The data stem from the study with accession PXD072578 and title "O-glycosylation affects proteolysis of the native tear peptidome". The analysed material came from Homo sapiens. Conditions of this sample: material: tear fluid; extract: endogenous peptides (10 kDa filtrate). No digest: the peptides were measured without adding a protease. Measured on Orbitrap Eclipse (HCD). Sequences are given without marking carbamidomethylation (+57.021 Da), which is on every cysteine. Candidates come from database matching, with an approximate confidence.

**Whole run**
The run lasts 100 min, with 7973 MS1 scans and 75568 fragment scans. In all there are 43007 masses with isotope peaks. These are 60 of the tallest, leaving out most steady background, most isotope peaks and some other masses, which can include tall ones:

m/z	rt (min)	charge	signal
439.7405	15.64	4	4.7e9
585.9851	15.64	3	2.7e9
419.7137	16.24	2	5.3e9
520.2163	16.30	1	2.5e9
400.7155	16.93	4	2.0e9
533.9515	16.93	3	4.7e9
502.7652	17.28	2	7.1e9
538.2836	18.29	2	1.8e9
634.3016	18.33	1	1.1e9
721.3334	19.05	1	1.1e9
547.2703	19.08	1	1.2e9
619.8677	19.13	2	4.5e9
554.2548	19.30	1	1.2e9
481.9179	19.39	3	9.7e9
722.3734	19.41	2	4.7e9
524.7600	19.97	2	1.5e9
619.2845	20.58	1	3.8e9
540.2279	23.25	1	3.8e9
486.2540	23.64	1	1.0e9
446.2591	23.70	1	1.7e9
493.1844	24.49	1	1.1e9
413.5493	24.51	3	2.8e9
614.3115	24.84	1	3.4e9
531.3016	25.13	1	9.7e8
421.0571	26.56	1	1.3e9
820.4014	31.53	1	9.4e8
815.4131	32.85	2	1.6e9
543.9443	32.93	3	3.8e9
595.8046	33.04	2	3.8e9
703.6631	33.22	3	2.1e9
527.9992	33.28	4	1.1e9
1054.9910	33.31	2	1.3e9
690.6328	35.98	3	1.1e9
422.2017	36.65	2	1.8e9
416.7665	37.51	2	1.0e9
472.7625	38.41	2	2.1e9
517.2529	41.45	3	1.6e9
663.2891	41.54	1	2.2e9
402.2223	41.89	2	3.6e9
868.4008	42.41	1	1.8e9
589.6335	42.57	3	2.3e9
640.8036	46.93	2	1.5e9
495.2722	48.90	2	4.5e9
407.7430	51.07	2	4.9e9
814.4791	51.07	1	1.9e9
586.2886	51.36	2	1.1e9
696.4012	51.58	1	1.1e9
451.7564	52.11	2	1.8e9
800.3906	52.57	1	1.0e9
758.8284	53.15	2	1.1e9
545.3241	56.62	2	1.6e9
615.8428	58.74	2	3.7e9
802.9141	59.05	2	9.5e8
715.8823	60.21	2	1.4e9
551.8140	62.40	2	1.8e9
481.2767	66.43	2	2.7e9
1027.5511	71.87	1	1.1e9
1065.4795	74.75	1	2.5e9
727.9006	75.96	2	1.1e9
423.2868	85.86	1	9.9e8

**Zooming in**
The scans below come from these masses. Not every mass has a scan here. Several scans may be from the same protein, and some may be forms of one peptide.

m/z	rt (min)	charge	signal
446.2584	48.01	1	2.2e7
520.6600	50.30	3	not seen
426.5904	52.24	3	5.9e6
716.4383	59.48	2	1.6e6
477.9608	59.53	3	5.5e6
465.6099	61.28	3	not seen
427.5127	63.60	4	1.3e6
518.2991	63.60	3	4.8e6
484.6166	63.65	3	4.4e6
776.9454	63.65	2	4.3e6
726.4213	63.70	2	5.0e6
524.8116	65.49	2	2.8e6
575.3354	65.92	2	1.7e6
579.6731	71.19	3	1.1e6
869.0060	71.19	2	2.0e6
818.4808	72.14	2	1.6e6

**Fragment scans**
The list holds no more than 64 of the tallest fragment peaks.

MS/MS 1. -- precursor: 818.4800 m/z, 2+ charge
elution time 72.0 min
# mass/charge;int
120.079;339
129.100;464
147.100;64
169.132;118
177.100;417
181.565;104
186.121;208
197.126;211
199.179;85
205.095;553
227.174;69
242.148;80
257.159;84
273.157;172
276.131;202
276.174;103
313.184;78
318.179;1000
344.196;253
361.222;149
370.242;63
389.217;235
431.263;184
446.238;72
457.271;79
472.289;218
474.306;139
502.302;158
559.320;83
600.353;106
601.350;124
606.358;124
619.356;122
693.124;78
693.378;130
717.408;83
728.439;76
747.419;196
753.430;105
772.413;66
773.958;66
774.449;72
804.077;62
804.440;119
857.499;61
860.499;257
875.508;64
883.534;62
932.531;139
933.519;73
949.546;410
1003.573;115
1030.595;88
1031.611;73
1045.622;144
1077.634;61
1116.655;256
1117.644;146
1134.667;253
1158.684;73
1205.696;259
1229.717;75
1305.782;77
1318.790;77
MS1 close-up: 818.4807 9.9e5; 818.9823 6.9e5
Ranked matches: {"GFLLAGKPVFKFQLA": "secure"}
Source protein: Secretoglobin family 1D member 1 (SCGB1D1, O95968)
Ions assigned: 120.079 imm F | 169.132 internal-PV-CO | 177.100 a2 | 186.121 internal-GK | 197.126 internal-PV | 199.179 internal-LL-CO | 205.095 b2 | 227.174 internal-LL | 242.148 internal-QL | 257.159 internal-AGK | 276.131 internal-FQ | 313.184 y3-H2O | 318.179 b3 | 344.196 internal-PVF | 370.242 internal-LAGK | 389.217 internal-FQL | 431.263 b4 | 472.289 internal-KPVF | 474.306 a5 | 502.302 b5 | 559.320 b6 | 606.358 y5 | 619.356 internal-PVFKF | 717.408 b13++ | 747.419 internal-PVFKFQ | 753.430 y6 | 773.958 b14++ | 883.534 b9 | 932.531 y8-NH3 | 949.546 y8 | 1030.595 b10 | 1077.634 y9 | 1117.644 y10-NH3 | 1134.667 y10 | 1158.684 b11 | 1205.696 y11 | 1305.782 b12 | 1318.790 y12

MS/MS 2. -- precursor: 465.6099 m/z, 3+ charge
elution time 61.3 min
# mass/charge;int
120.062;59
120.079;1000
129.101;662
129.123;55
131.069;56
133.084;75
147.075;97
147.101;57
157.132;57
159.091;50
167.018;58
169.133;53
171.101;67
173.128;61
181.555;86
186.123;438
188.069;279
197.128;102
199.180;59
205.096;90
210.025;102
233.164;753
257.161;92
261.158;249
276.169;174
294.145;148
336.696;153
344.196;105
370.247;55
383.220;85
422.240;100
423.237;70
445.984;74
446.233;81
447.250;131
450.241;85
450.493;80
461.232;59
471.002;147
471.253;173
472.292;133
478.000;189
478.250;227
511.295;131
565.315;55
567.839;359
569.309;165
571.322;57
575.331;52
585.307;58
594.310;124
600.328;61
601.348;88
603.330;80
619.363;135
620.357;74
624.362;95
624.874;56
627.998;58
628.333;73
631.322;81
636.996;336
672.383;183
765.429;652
Ranked matches: {"FLLAGKPVFKFQ": "secure"}
Source protein: Secretoglobin family 1D member 1 (SCGB1D1, O95968)
Ions assigned: 120.079 imm F | 147.075 y1 | 233.164 a2 | 257.161 internal-AGK | 261.158 b2 | 294.145 y2 | 344.196 internal-PVF | 370.247 internal-LAGK | 383.220 y6++ | 422.240 y3 | 423.237 internal-FKF | 472.292 internal-KPVF | 511.295 y9++ | 567.839 y10++ | 569.309 y4 | 619.363 internal-PVFKF | 624.874 b11++ | 765.429 y6

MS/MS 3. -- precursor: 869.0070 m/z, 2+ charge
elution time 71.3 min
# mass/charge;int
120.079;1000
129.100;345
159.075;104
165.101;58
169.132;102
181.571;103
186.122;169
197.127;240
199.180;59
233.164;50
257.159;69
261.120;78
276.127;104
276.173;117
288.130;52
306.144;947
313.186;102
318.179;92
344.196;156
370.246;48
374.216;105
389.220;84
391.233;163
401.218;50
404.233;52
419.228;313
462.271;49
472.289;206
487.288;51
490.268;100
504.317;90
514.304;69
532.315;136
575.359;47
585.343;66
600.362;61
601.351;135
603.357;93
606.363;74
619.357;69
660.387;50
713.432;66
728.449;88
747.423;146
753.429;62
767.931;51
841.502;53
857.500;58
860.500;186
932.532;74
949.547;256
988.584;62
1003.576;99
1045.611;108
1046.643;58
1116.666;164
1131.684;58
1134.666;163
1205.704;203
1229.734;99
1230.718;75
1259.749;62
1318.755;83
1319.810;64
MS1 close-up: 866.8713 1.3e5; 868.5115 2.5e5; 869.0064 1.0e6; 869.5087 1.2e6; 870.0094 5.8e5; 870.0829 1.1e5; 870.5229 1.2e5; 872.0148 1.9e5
Against scan 1, this peptide measures about 101.05 Da heavier. The peaks in common include that scan's y5, y6, y8, y10 and y11. Shifted by that mass: scan 1's b2 to 306.144 (b3 here), b3 to 419.228 (b4 here), b4 to 532.315 (b5 here), b5 to 603.357 (b6 here), b11 to 1259.749 (b12 here).
Ranked matches: {"TGFLLAGKPVFKFQLA": "secure"}
Source protein: Secretoglobin family 1D member 1 (SCGB1D1, O95968)
Ions assigned: 120.079 imm F | 159.075 b2 | 169.132 internal-PV-CO | 186.122 internal-GK | 197.127 internal-PV | 257.159 internal-AGK | 276.173 internal-FK | 288.130 b3-H2O | 306.144 b3 | 313.186 y3-H2O | 318.179 internal-GFL | 344.196 internal-PVF | 370.246 internal-LAGK | 389.220 internal-FQL | 391.233 a4 | 401.218 b4-H2O | 419.228 b4 | 472.289 internal-KPVF | 504.317 a5 | 514.304 b5-H2O | 532.315 b5 | 575.359 a6 | 585.343 b6-H2O | 603.357 b6 | 606.363 y5 | 619.357 internal-PVFKF | 747.423 internal-PVFKFQ | 753.429 y6 | 767.931 b14++ | 860.500 parent-NH3++ | 932.532 y8-NH3 | 949.547 y8 | 1134.666 y10 | 1205.704 y11 | 1259.749 b12

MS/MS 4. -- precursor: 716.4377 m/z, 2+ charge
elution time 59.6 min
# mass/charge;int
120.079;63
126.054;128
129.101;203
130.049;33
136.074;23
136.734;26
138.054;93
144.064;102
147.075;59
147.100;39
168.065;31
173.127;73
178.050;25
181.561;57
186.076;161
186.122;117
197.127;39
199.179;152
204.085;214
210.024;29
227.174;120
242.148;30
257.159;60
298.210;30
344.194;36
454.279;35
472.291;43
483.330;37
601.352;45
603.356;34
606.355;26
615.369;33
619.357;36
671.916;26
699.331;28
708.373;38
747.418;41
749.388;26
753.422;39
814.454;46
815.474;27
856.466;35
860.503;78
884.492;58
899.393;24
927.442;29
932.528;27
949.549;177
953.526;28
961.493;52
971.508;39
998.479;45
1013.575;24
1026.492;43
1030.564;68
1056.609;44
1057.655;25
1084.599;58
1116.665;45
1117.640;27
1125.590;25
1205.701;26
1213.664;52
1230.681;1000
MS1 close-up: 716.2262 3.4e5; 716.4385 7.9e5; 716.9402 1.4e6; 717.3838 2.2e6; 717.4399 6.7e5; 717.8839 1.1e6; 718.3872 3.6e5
Relative to scan 1, the neutral mass is about 204.08 Da lighter. Recurring here: scan 1's y5, y6, y8 and y11. Moved by the same mass, divided by the ion's charge: that scan's b4 to 227.174 (b2 here), b5 to 298.210 (b3 here), b13++ to 615.369 (b11++ here), b14++ to 671.916 (b12++ here).
Ranked matches: {"LLAGKPVFKFQLA": "secure"}
Source protein: Secretoglobin family 1D member 1 (SCGB1D1, O95968)
Ions assigned: 120.079 imm F | 199.179 a2 | 227.174 b2 | 298.210 b3 | 483.330 b5 | 603.356 y11++ | 606.355 y5 | 615.369 b11++ | 671.916 b12++ | 753.422 y6 | 932.528 y8-NH3 | 949.549 y8 | 1117.640 y10-NH3 | 1205.701 y11

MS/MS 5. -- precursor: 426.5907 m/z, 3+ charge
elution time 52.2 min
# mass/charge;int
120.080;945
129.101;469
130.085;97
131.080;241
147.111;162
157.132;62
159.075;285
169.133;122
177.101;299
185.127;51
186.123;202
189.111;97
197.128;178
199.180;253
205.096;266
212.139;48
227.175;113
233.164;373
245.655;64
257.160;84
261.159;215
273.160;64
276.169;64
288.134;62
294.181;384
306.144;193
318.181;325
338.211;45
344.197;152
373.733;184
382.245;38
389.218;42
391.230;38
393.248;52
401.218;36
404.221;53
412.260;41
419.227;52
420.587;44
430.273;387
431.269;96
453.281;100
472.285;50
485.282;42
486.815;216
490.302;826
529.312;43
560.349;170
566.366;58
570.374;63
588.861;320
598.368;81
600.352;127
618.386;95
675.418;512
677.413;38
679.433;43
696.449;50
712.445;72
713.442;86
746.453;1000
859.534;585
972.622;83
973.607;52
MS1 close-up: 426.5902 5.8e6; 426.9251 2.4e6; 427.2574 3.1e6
Compared with scan 3, this peptide measures about 459.25 Da lighter. The peaks in common include scan 3's b2, b3 and b4. Moved by the same mass: scan 3's y5 to 147.111 (y1 here), y6 to 294.181 (y2 here), y8 to 490.302 (y4 here), y10 to 675.418 (y6 here), y11 to 746.453 (y7 here).
Ranked matches: {"TGFLLAGKPVFK": "secure"}
Source protein: Secretoglobin family 1D member 1 (SCGB1D1, O95968)
Ions assigned: 120.080 imm F | 129.101 y1-H2O | 130.085 y1-NH3 | 131.080 a2 | 147.111 y1 | 157.132 internal-LA-CO | 159.075 b2 | 177.101 internal-GF-CO | 185.127 internal-LA | 186.123 internal-GK | 197.128 y3++ | 199.180 internal-LL-CO | 205.096 internal-GF | 227.175 internal-LL | 233.164 internal-FL-CO | 245.655 y4++ | 257.160 internal-AGK | 261.159 internal-FL | 276.169 y2-H2O | 288.134 b3-H2O | 294.181 y2 | 306.144 b3 | 318.181 internal-GFL | 338.211 y6++ | 344.197 internal-PVF | 373.733 y7++ | 382.245 internal-GKPV | 393.248 y3 | 401.218 b4-H2O | 419.227 b4 | 420.587 parent-H2O+++ | 430.273 y8++ | 486.815 y9++ | 490.302 y4 | 560.349 y10++ | 588.861 y11++ | 618.386 y5 | 675.418 y6 | 746.453 y7 | 859.534 y8 | 972.622 y9

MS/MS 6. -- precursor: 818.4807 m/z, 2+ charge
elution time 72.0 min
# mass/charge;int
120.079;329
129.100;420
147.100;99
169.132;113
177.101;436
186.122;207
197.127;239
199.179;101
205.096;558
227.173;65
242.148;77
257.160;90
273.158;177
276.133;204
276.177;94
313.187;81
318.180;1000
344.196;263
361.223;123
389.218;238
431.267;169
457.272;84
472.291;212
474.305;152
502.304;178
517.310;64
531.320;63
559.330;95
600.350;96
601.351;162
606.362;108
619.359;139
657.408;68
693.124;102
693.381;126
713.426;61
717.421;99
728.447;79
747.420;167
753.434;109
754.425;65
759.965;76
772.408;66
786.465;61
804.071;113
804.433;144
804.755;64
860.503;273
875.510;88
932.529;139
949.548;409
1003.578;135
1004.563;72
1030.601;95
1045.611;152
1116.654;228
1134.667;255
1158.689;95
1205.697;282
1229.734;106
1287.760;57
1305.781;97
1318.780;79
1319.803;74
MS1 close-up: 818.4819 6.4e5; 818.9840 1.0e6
The same precursor as scan 1 and at about the same time. Recurring here: scan 1's b12, b13++, y5, y6, y8, y10, y11 and y12.
Ranked matches: {"GFLLAGKPVFKFQLA": "secure"}
Source protein: Secretoglobin family 1D member 1 (SCGB1D1, O95968)
Ions assigned: 120.079 imm F | 169.132 internal-PV-CO | 177.101 a2 | 186.122 internal-GK | 197.127 internal-PV | 205.096 b2 | 242.148 internal-QL | 257.160 internal-AGK | 276.133 internal-FQ | 313.187 y3-H2O | 318.180 b3 | 344.196 internal-PVF | 389.218 internal-FQL | 431.267 b4 | 472.291 internal-KPVF | 474.305 a5 | 502.304 b5 | 517.310 internal-KFQL | 559.330 b6 | 606.362 y5 | 619.359 internal-PVFKF | 717.421 b13++ | 747.420 internal-PVFKFQ | 753.434 y6 | 932.529 y8-NH3 | 949.548 y8 | 1030.601 b10 | 1134.667 y10 | 1158.689 b11 | 1205.697 y11 | 1287.760 b12-H2O | 1305.781 b12 | 1318.780 y12

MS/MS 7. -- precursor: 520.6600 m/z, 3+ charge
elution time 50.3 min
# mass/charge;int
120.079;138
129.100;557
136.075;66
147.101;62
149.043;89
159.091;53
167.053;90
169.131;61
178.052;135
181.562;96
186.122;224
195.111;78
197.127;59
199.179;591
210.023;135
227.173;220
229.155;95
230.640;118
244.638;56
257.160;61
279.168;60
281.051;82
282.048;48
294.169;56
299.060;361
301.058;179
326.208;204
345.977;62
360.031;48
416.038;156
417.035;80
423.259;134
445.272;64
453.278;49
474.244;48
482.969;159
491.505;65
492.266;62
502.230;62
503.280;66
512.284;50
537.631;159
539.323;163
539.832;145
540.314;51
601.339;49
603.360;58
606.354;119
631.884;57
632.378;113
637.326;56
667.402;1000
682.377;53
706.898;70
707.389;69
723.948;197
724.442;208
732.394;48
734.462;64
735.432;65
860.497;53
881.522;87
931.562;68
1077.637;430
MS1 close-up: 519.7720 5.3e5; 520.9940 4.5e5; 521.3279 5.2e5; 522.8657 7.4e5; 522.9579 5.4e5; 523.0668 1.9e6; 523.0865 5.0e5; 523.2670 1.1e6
Relative to scan 4, the neutral mass is about 128.10 Da heavier. Shared peaks include scan 4's b2. Moved by the same mass, divided by the ion's charge: scan 4's y5 to 734.462 (y6 here), y6 to 881.522 (y7 here), y8 to 1077.637 (y9 here), y11++ to 667.402 (y12++ here).
Ranked matches: {"LLAGKPVFKFQLAK": "secure"}
Source protein: Secretoglobin family 1D member 1 (SCGB1D1, O95968)
Ions assigned: 120.079 imm F | 129.100 y1-H2O | 199.179 a2 | 227.173 b2 | 257.160 internal-AGK | 445.272 y12+++ | 539.323 y9++ | 606.354 y5 | 631.884 y11++ | 667.402 y12++ | 723.948 y13++ | 734.462 y6 | 881.522 y7 | 1077.637 y9

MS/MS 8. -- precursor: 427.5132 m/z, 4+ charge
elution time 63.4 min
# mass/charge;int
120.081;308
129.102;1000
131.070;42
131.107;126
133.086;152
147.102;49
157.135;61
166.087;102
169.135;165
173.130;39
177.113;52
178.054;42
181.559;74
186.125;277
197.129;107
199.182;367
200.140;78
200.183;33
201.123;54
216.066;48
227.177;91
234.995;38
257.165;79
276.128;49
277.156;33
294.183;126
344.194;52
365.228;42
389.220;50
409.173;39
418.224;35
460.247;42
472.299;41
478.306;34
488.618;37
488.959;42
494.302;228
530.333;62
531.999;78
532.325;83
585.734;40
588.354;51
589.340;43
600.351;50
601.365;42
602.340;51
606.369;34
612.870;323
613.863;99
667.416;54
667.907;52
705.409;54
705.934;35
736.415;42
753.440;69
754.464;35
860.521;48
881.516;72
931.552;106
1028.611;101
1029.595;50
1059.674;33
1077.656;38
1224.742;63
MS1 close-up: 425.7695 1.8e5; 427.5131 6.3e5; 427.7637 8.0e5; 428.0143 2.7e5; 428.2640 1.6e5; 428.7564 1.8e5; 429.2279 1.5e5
Relative to scan 7, the neutral mass is about 147.07 Da heavier. Recurring here: scan 7's b2. Shifted by that mass, divided by the ion's charge: that scan's y6 to 881.516 (y7 here), y7 to 1028.611 (y8 here), y9++ to 612.870 (y10++ here), y11++ to 705.409 (y12++ here), y12+++ to 494.302 (y13+++ here).
Ranked matches: {"LLAGKPVFKFQLAKF": "secure"}
Source protein: Secretoglobin family 1D member 1 (SCGB1D1, O95968)
Ions assigned: 120.081 imm F | 166.087 y1 | 199.182 a2 | 227.177 b2 | 257.165 internal-AGK | 277.156 y2-NH3 | 294.183 y2 | 365.228 y3 | 389.220 internal-FQL | 472.299 internal-KPVF | 478.306 y4 | 494.302 y13+++ | 531.999 y14+++ | 589.340 y5-NH3 | 606.369 y5 | 612.870 y10++ | 705.409 y12++ | 736.415 y6-NH3 | 753.440 y6 | 881.516 y7 | 1028.611 y8 | 1224.742 y10

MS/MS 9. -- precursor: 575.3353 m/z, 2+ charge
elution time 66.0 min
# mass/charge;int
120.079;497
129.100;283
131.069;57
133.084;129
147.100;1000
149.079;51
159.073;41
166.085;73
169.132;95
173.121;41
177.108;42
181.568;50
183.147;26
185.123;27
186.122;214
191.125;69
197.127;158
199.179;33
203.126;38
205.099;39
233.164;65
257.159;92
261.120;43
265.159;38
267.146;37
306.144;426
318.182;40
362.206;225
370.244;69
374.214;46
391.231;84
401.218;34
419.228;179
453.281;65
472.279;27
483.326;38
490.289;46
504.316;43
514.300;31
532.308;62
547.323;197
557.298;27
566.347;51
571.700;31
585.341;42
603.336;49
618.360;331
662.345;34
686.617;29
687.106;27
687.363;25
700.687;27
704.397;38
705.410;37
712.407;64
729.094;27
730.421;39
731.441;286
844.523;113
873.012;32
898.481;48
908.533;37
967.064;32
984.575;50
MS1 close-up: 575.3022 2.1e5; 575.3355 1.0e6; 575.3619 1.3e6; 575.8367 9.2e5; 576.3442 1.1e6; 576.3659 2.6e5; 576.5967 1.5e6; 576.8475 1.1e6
Compared with scan 5, this peptide measures about 128.09 Da lighter. Recurring here: that scan's b2, b3 and b4. Shifted by that mass: scan 5's y2 to 166.085 (y1 here), y3 to 265.159 (y2 here), y4 to 362.206 (y3 here), y6 to 547.323 (y5 here), y7 to 618.360 (y6 here).
Ranked matches: {"TGFLLAGKPVF": "secure"}
Source protein: Secretoglobin family 1D member 1 (SCGB1D1, O95968)
Ions assigned: 120.079 imm F | 159.073 b2 | 166.085 y1 | 169.132 internal-PV-CO | 186.122 internal-GK | 197.127 internal-PV | 257.159 internal-AGK | 265.159 y2 | 306.144 b3 | 318.182 internal-GFL | 362.206 y3 | 370.244 internal-LAGK | 391.231 a4 | 401.218 b4-H2O | 419.228 b4 | 504.316 a5 | 514.300 b5-H2O | 532.308 b5 | 547.323 y5 | 585.341 b6-H2O | 618.360 y6 | 731.441 y7 | 844.523 y8 | 984.575 b10

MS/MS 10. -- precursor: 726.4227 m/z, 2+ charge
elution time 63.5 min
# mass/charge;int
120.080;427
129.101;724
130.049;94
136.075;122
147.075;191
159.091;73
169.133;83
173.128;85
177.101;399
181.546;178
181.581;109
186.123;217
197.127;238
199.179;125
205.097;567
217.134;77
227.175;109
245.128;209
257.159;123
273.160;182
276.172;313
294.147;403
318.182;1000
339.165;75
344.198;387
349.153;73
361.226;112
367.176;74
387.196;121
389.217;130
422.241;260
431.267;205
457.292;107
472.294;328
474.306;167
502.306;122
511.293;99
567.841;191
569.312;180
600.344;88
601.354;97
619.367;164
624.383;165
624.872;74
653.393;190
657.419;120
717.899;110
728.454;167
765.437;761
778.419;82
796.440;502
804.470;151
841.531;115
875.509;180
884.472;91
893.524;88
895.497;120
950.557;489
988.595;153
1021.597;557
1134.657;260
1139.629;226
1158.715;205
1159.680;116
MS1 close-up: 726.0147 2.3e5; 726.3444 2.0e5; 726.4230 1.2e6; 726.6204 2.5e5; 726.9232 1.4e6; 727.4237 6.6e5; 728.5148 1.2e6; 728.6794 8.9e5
Compared with scan 2, this peptide measures about 57.02 Da heavier. Recurring here: that scan's y1, y2, y3, y4, y6, y9++ and y10++. Shifted by that mass, divided by the ion's charge: that scan's b2 to 318.182 (b3 here), b11++ to 653.393 (b12++ here).
Ranked matches: {"GFLLAGKPVFKFQ": "secure"}
Source protein: Secretoglobin family 1D member 1 (SCGB1D1, O95968)
Ions assigned: 120.080 imm F | 130.049 y1-NH3 | 147.075 y1 | 177.101 a2 | 186.123 internal-GK | 205.097 b2 | 227.175 internal-LL | 276.172 internal-FK | 294.147 y2 | 318.182 b3 | 344.198 internal-PVF | 422.241 y3 | 431.267 b4 | 472.294 internal-KPVF | 474.306 a5 | 502.306 b5 | 511.293 y9++ | 567.841 y10++ | 569.312 y4 | 619.367 internal-PVFKF | 624.383 y11++ | 653.393 b12++ | 765.437 y6 | 893.524 y7 | 950.557 y8 | 1021.597 y9 | 1134.657 y10 | 1158.715 b11

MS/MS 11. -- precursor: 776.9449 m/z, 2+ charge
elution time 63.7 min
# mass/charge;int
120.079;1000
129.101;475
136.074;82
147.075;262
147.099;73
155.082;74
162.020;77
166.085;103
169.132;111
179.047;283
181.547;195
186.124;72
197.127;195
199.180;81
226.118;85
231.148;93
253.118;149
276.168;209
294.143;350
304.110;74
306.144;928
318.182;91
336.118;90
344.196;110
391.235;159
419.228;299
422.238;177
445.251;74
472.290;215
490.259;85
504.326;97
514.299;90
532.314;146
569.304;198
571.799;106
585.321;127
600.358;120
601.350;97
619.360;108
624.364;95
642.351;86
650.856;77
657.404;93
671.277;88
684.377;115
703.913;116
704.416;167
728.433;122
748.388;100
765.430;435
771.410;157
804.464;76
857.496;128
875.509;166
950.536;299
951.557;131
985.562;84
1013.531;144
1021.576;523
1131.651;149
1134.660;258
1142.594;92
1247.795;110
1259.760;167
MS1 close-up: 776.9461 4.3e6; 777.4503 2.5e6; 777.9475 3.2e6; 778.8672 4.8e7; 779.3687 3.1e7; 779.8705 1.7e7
Compared with scan 10, this peptide measures about 101.04 Da heavier. Recurring here: scan 10's y1, y2, y3, y4, y6, y8, y9 and y10. Moved by the same mass, divided by the ion's charge: scan 10's b2 to 306.144 (b3 here), b3 to 419.228 (b4 here), b4 to 532.314 (b5 here), b11 to 1259.760 (b12 here), b12++ to 703.913 (b13++ here).
Ranked matches: {"TGFLLAGKPVFKFQ": "secure"}
Source protein: Secretoglobin family 1D member 1 (SCGB1D1, O95968)
Ions assigned: 120.079 imm F | 147.075 y1 | 169.132 internal-PV-CO | 186.124 internal-GK | 197.127 internal-PV | 276.168 internal-FK | 294.143 y2 | 306.144 b3 | 318.182 internal-GFL | 344.196 internal-PVF | 391.235 a4 | 419.228 b4 | 422.238 y3 | 472.290 internal-KPVF | 514.299 b5-H2O | 532.314 b5 | 569.304 y4 | 619.360 internal-PVFKF | 642.351 b7-H2O | 703.913 b13++ | 704.416 b13++ M+1 | 765.430 y6 | 950.536 y8 | 1021.576 y9 | 1131.651 b11 | 1134.660 y10 | 1259.760 b12

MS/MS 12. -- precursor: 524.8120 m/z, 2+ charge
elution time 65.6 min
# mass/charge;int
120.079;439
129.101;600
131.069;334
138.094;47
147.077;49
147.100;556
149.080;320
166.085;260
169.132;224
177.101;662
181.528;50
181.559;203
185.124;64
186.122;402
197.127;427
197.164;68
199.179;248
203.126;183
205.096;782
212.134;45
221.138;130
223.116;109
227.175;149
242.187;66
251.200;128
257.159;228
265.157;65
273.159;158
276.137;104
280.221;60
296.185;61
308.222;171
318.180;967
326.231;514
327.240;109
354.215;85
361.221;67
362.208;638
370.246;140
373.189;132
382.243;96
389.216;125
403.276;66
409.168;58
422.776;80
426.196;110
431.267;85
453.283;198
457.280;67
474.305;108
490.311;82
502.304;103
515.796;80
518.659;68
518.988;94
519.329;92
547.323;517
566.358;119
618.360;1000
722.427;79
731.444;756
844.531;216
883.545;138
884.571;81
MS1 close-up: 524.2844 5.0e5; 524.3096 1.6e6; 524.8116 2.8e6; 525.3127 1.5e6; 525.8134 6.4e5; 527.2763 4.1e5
Compared with scan 9, this peptide measures about 101.05 Da lighter. Recurring here: scan 9's y1, y2, y3, y5, y6, y7 and y8. Shifted by that mass: that scan's b3 to 205.096 (b2 here), b4 to 318.180 (b3 here), b5 to 431.267 (b4 here), b10 to 883.545 (b9 here).
Ranked matches: {"GFLLAGKPVF": "secure"}
Source protein: Secretoglobin family 1D member 1 (SCGB1D1, O95968)
Ions assigned: 120.079 imm F | 166.085 y1 | 169.132 internal-PV-CO | 177.101 a2 | 186.122 internal-GK | 197.127 internal-PV | 199.179 internal-LL-CO | 205.096 b2 | 227.175 internal-LL | 257.159 internal-AGK | 265.157 y2 | 318.180 b3 | 354.215 internal-AGKP | 362.208 y3 | 370.246 internal-LAGK | 382.243 internal-GKPV | 422.776 y8++ | 431.267 b4 | 474.305 a5 | 490.311 y4 | 502.304 b5 | 547.323 y5 | 618.360 y6 | 731.444 y7 | 844.531 y8 | 883.545 b9

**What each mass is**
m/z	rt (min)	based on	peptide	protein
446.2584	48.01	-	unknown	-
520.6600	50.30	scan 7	LLAGKPVFKFQLAK	SCGB1D1
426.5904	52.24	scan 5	TGFLLAGKPVFK	SCGB1D1
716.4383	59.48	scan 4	LLAGKPVFKFQLA	SCGB1D1
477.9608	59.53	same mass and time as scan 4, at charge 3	LLAGKPVFKFQLA	SCGB1D1
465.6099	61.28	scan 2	FLLAGKPVFKFQ	SCGB1D1
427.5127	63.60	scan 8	LLAGKPVFKFQLAKF	SCGB1D1
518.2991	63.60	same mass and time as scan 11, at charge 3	TGFLLAGKPVFKFQ	SCGB1D1
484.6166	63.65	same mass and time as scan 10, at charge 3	GFLLAGKPVFKFQ	SCGB1D1
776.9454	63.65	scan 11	TGFLLAGKPVFKFQ	SCGB1D1
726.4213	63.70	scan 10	GFLLAGKPVFKFQ	SCGB1D1
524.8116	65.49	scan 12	GFLLAGKPVF	SCGB1D1
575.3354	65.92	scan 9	TGFLLAGKPVF	SCGB1D1
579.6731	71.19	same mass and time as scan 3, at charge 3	TGFLLAGKPVFKFQLA	SCGB1D1
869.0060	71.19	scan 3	TGFLLAGKPVFKFQLA	SCGB1D1
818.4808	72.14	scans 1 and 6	GFLLAGKPVFKFQLA	SCGB1D1

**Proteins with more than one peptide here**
- Scans 1, 2, 3, 4, 5, 6, 7, 8, 9, 10, 11 and 12: 11 peptides of Secretoglobin family 1D member 1 (SCGB1D1, O95968). These scans cover residues 32-49 of its 90 residues.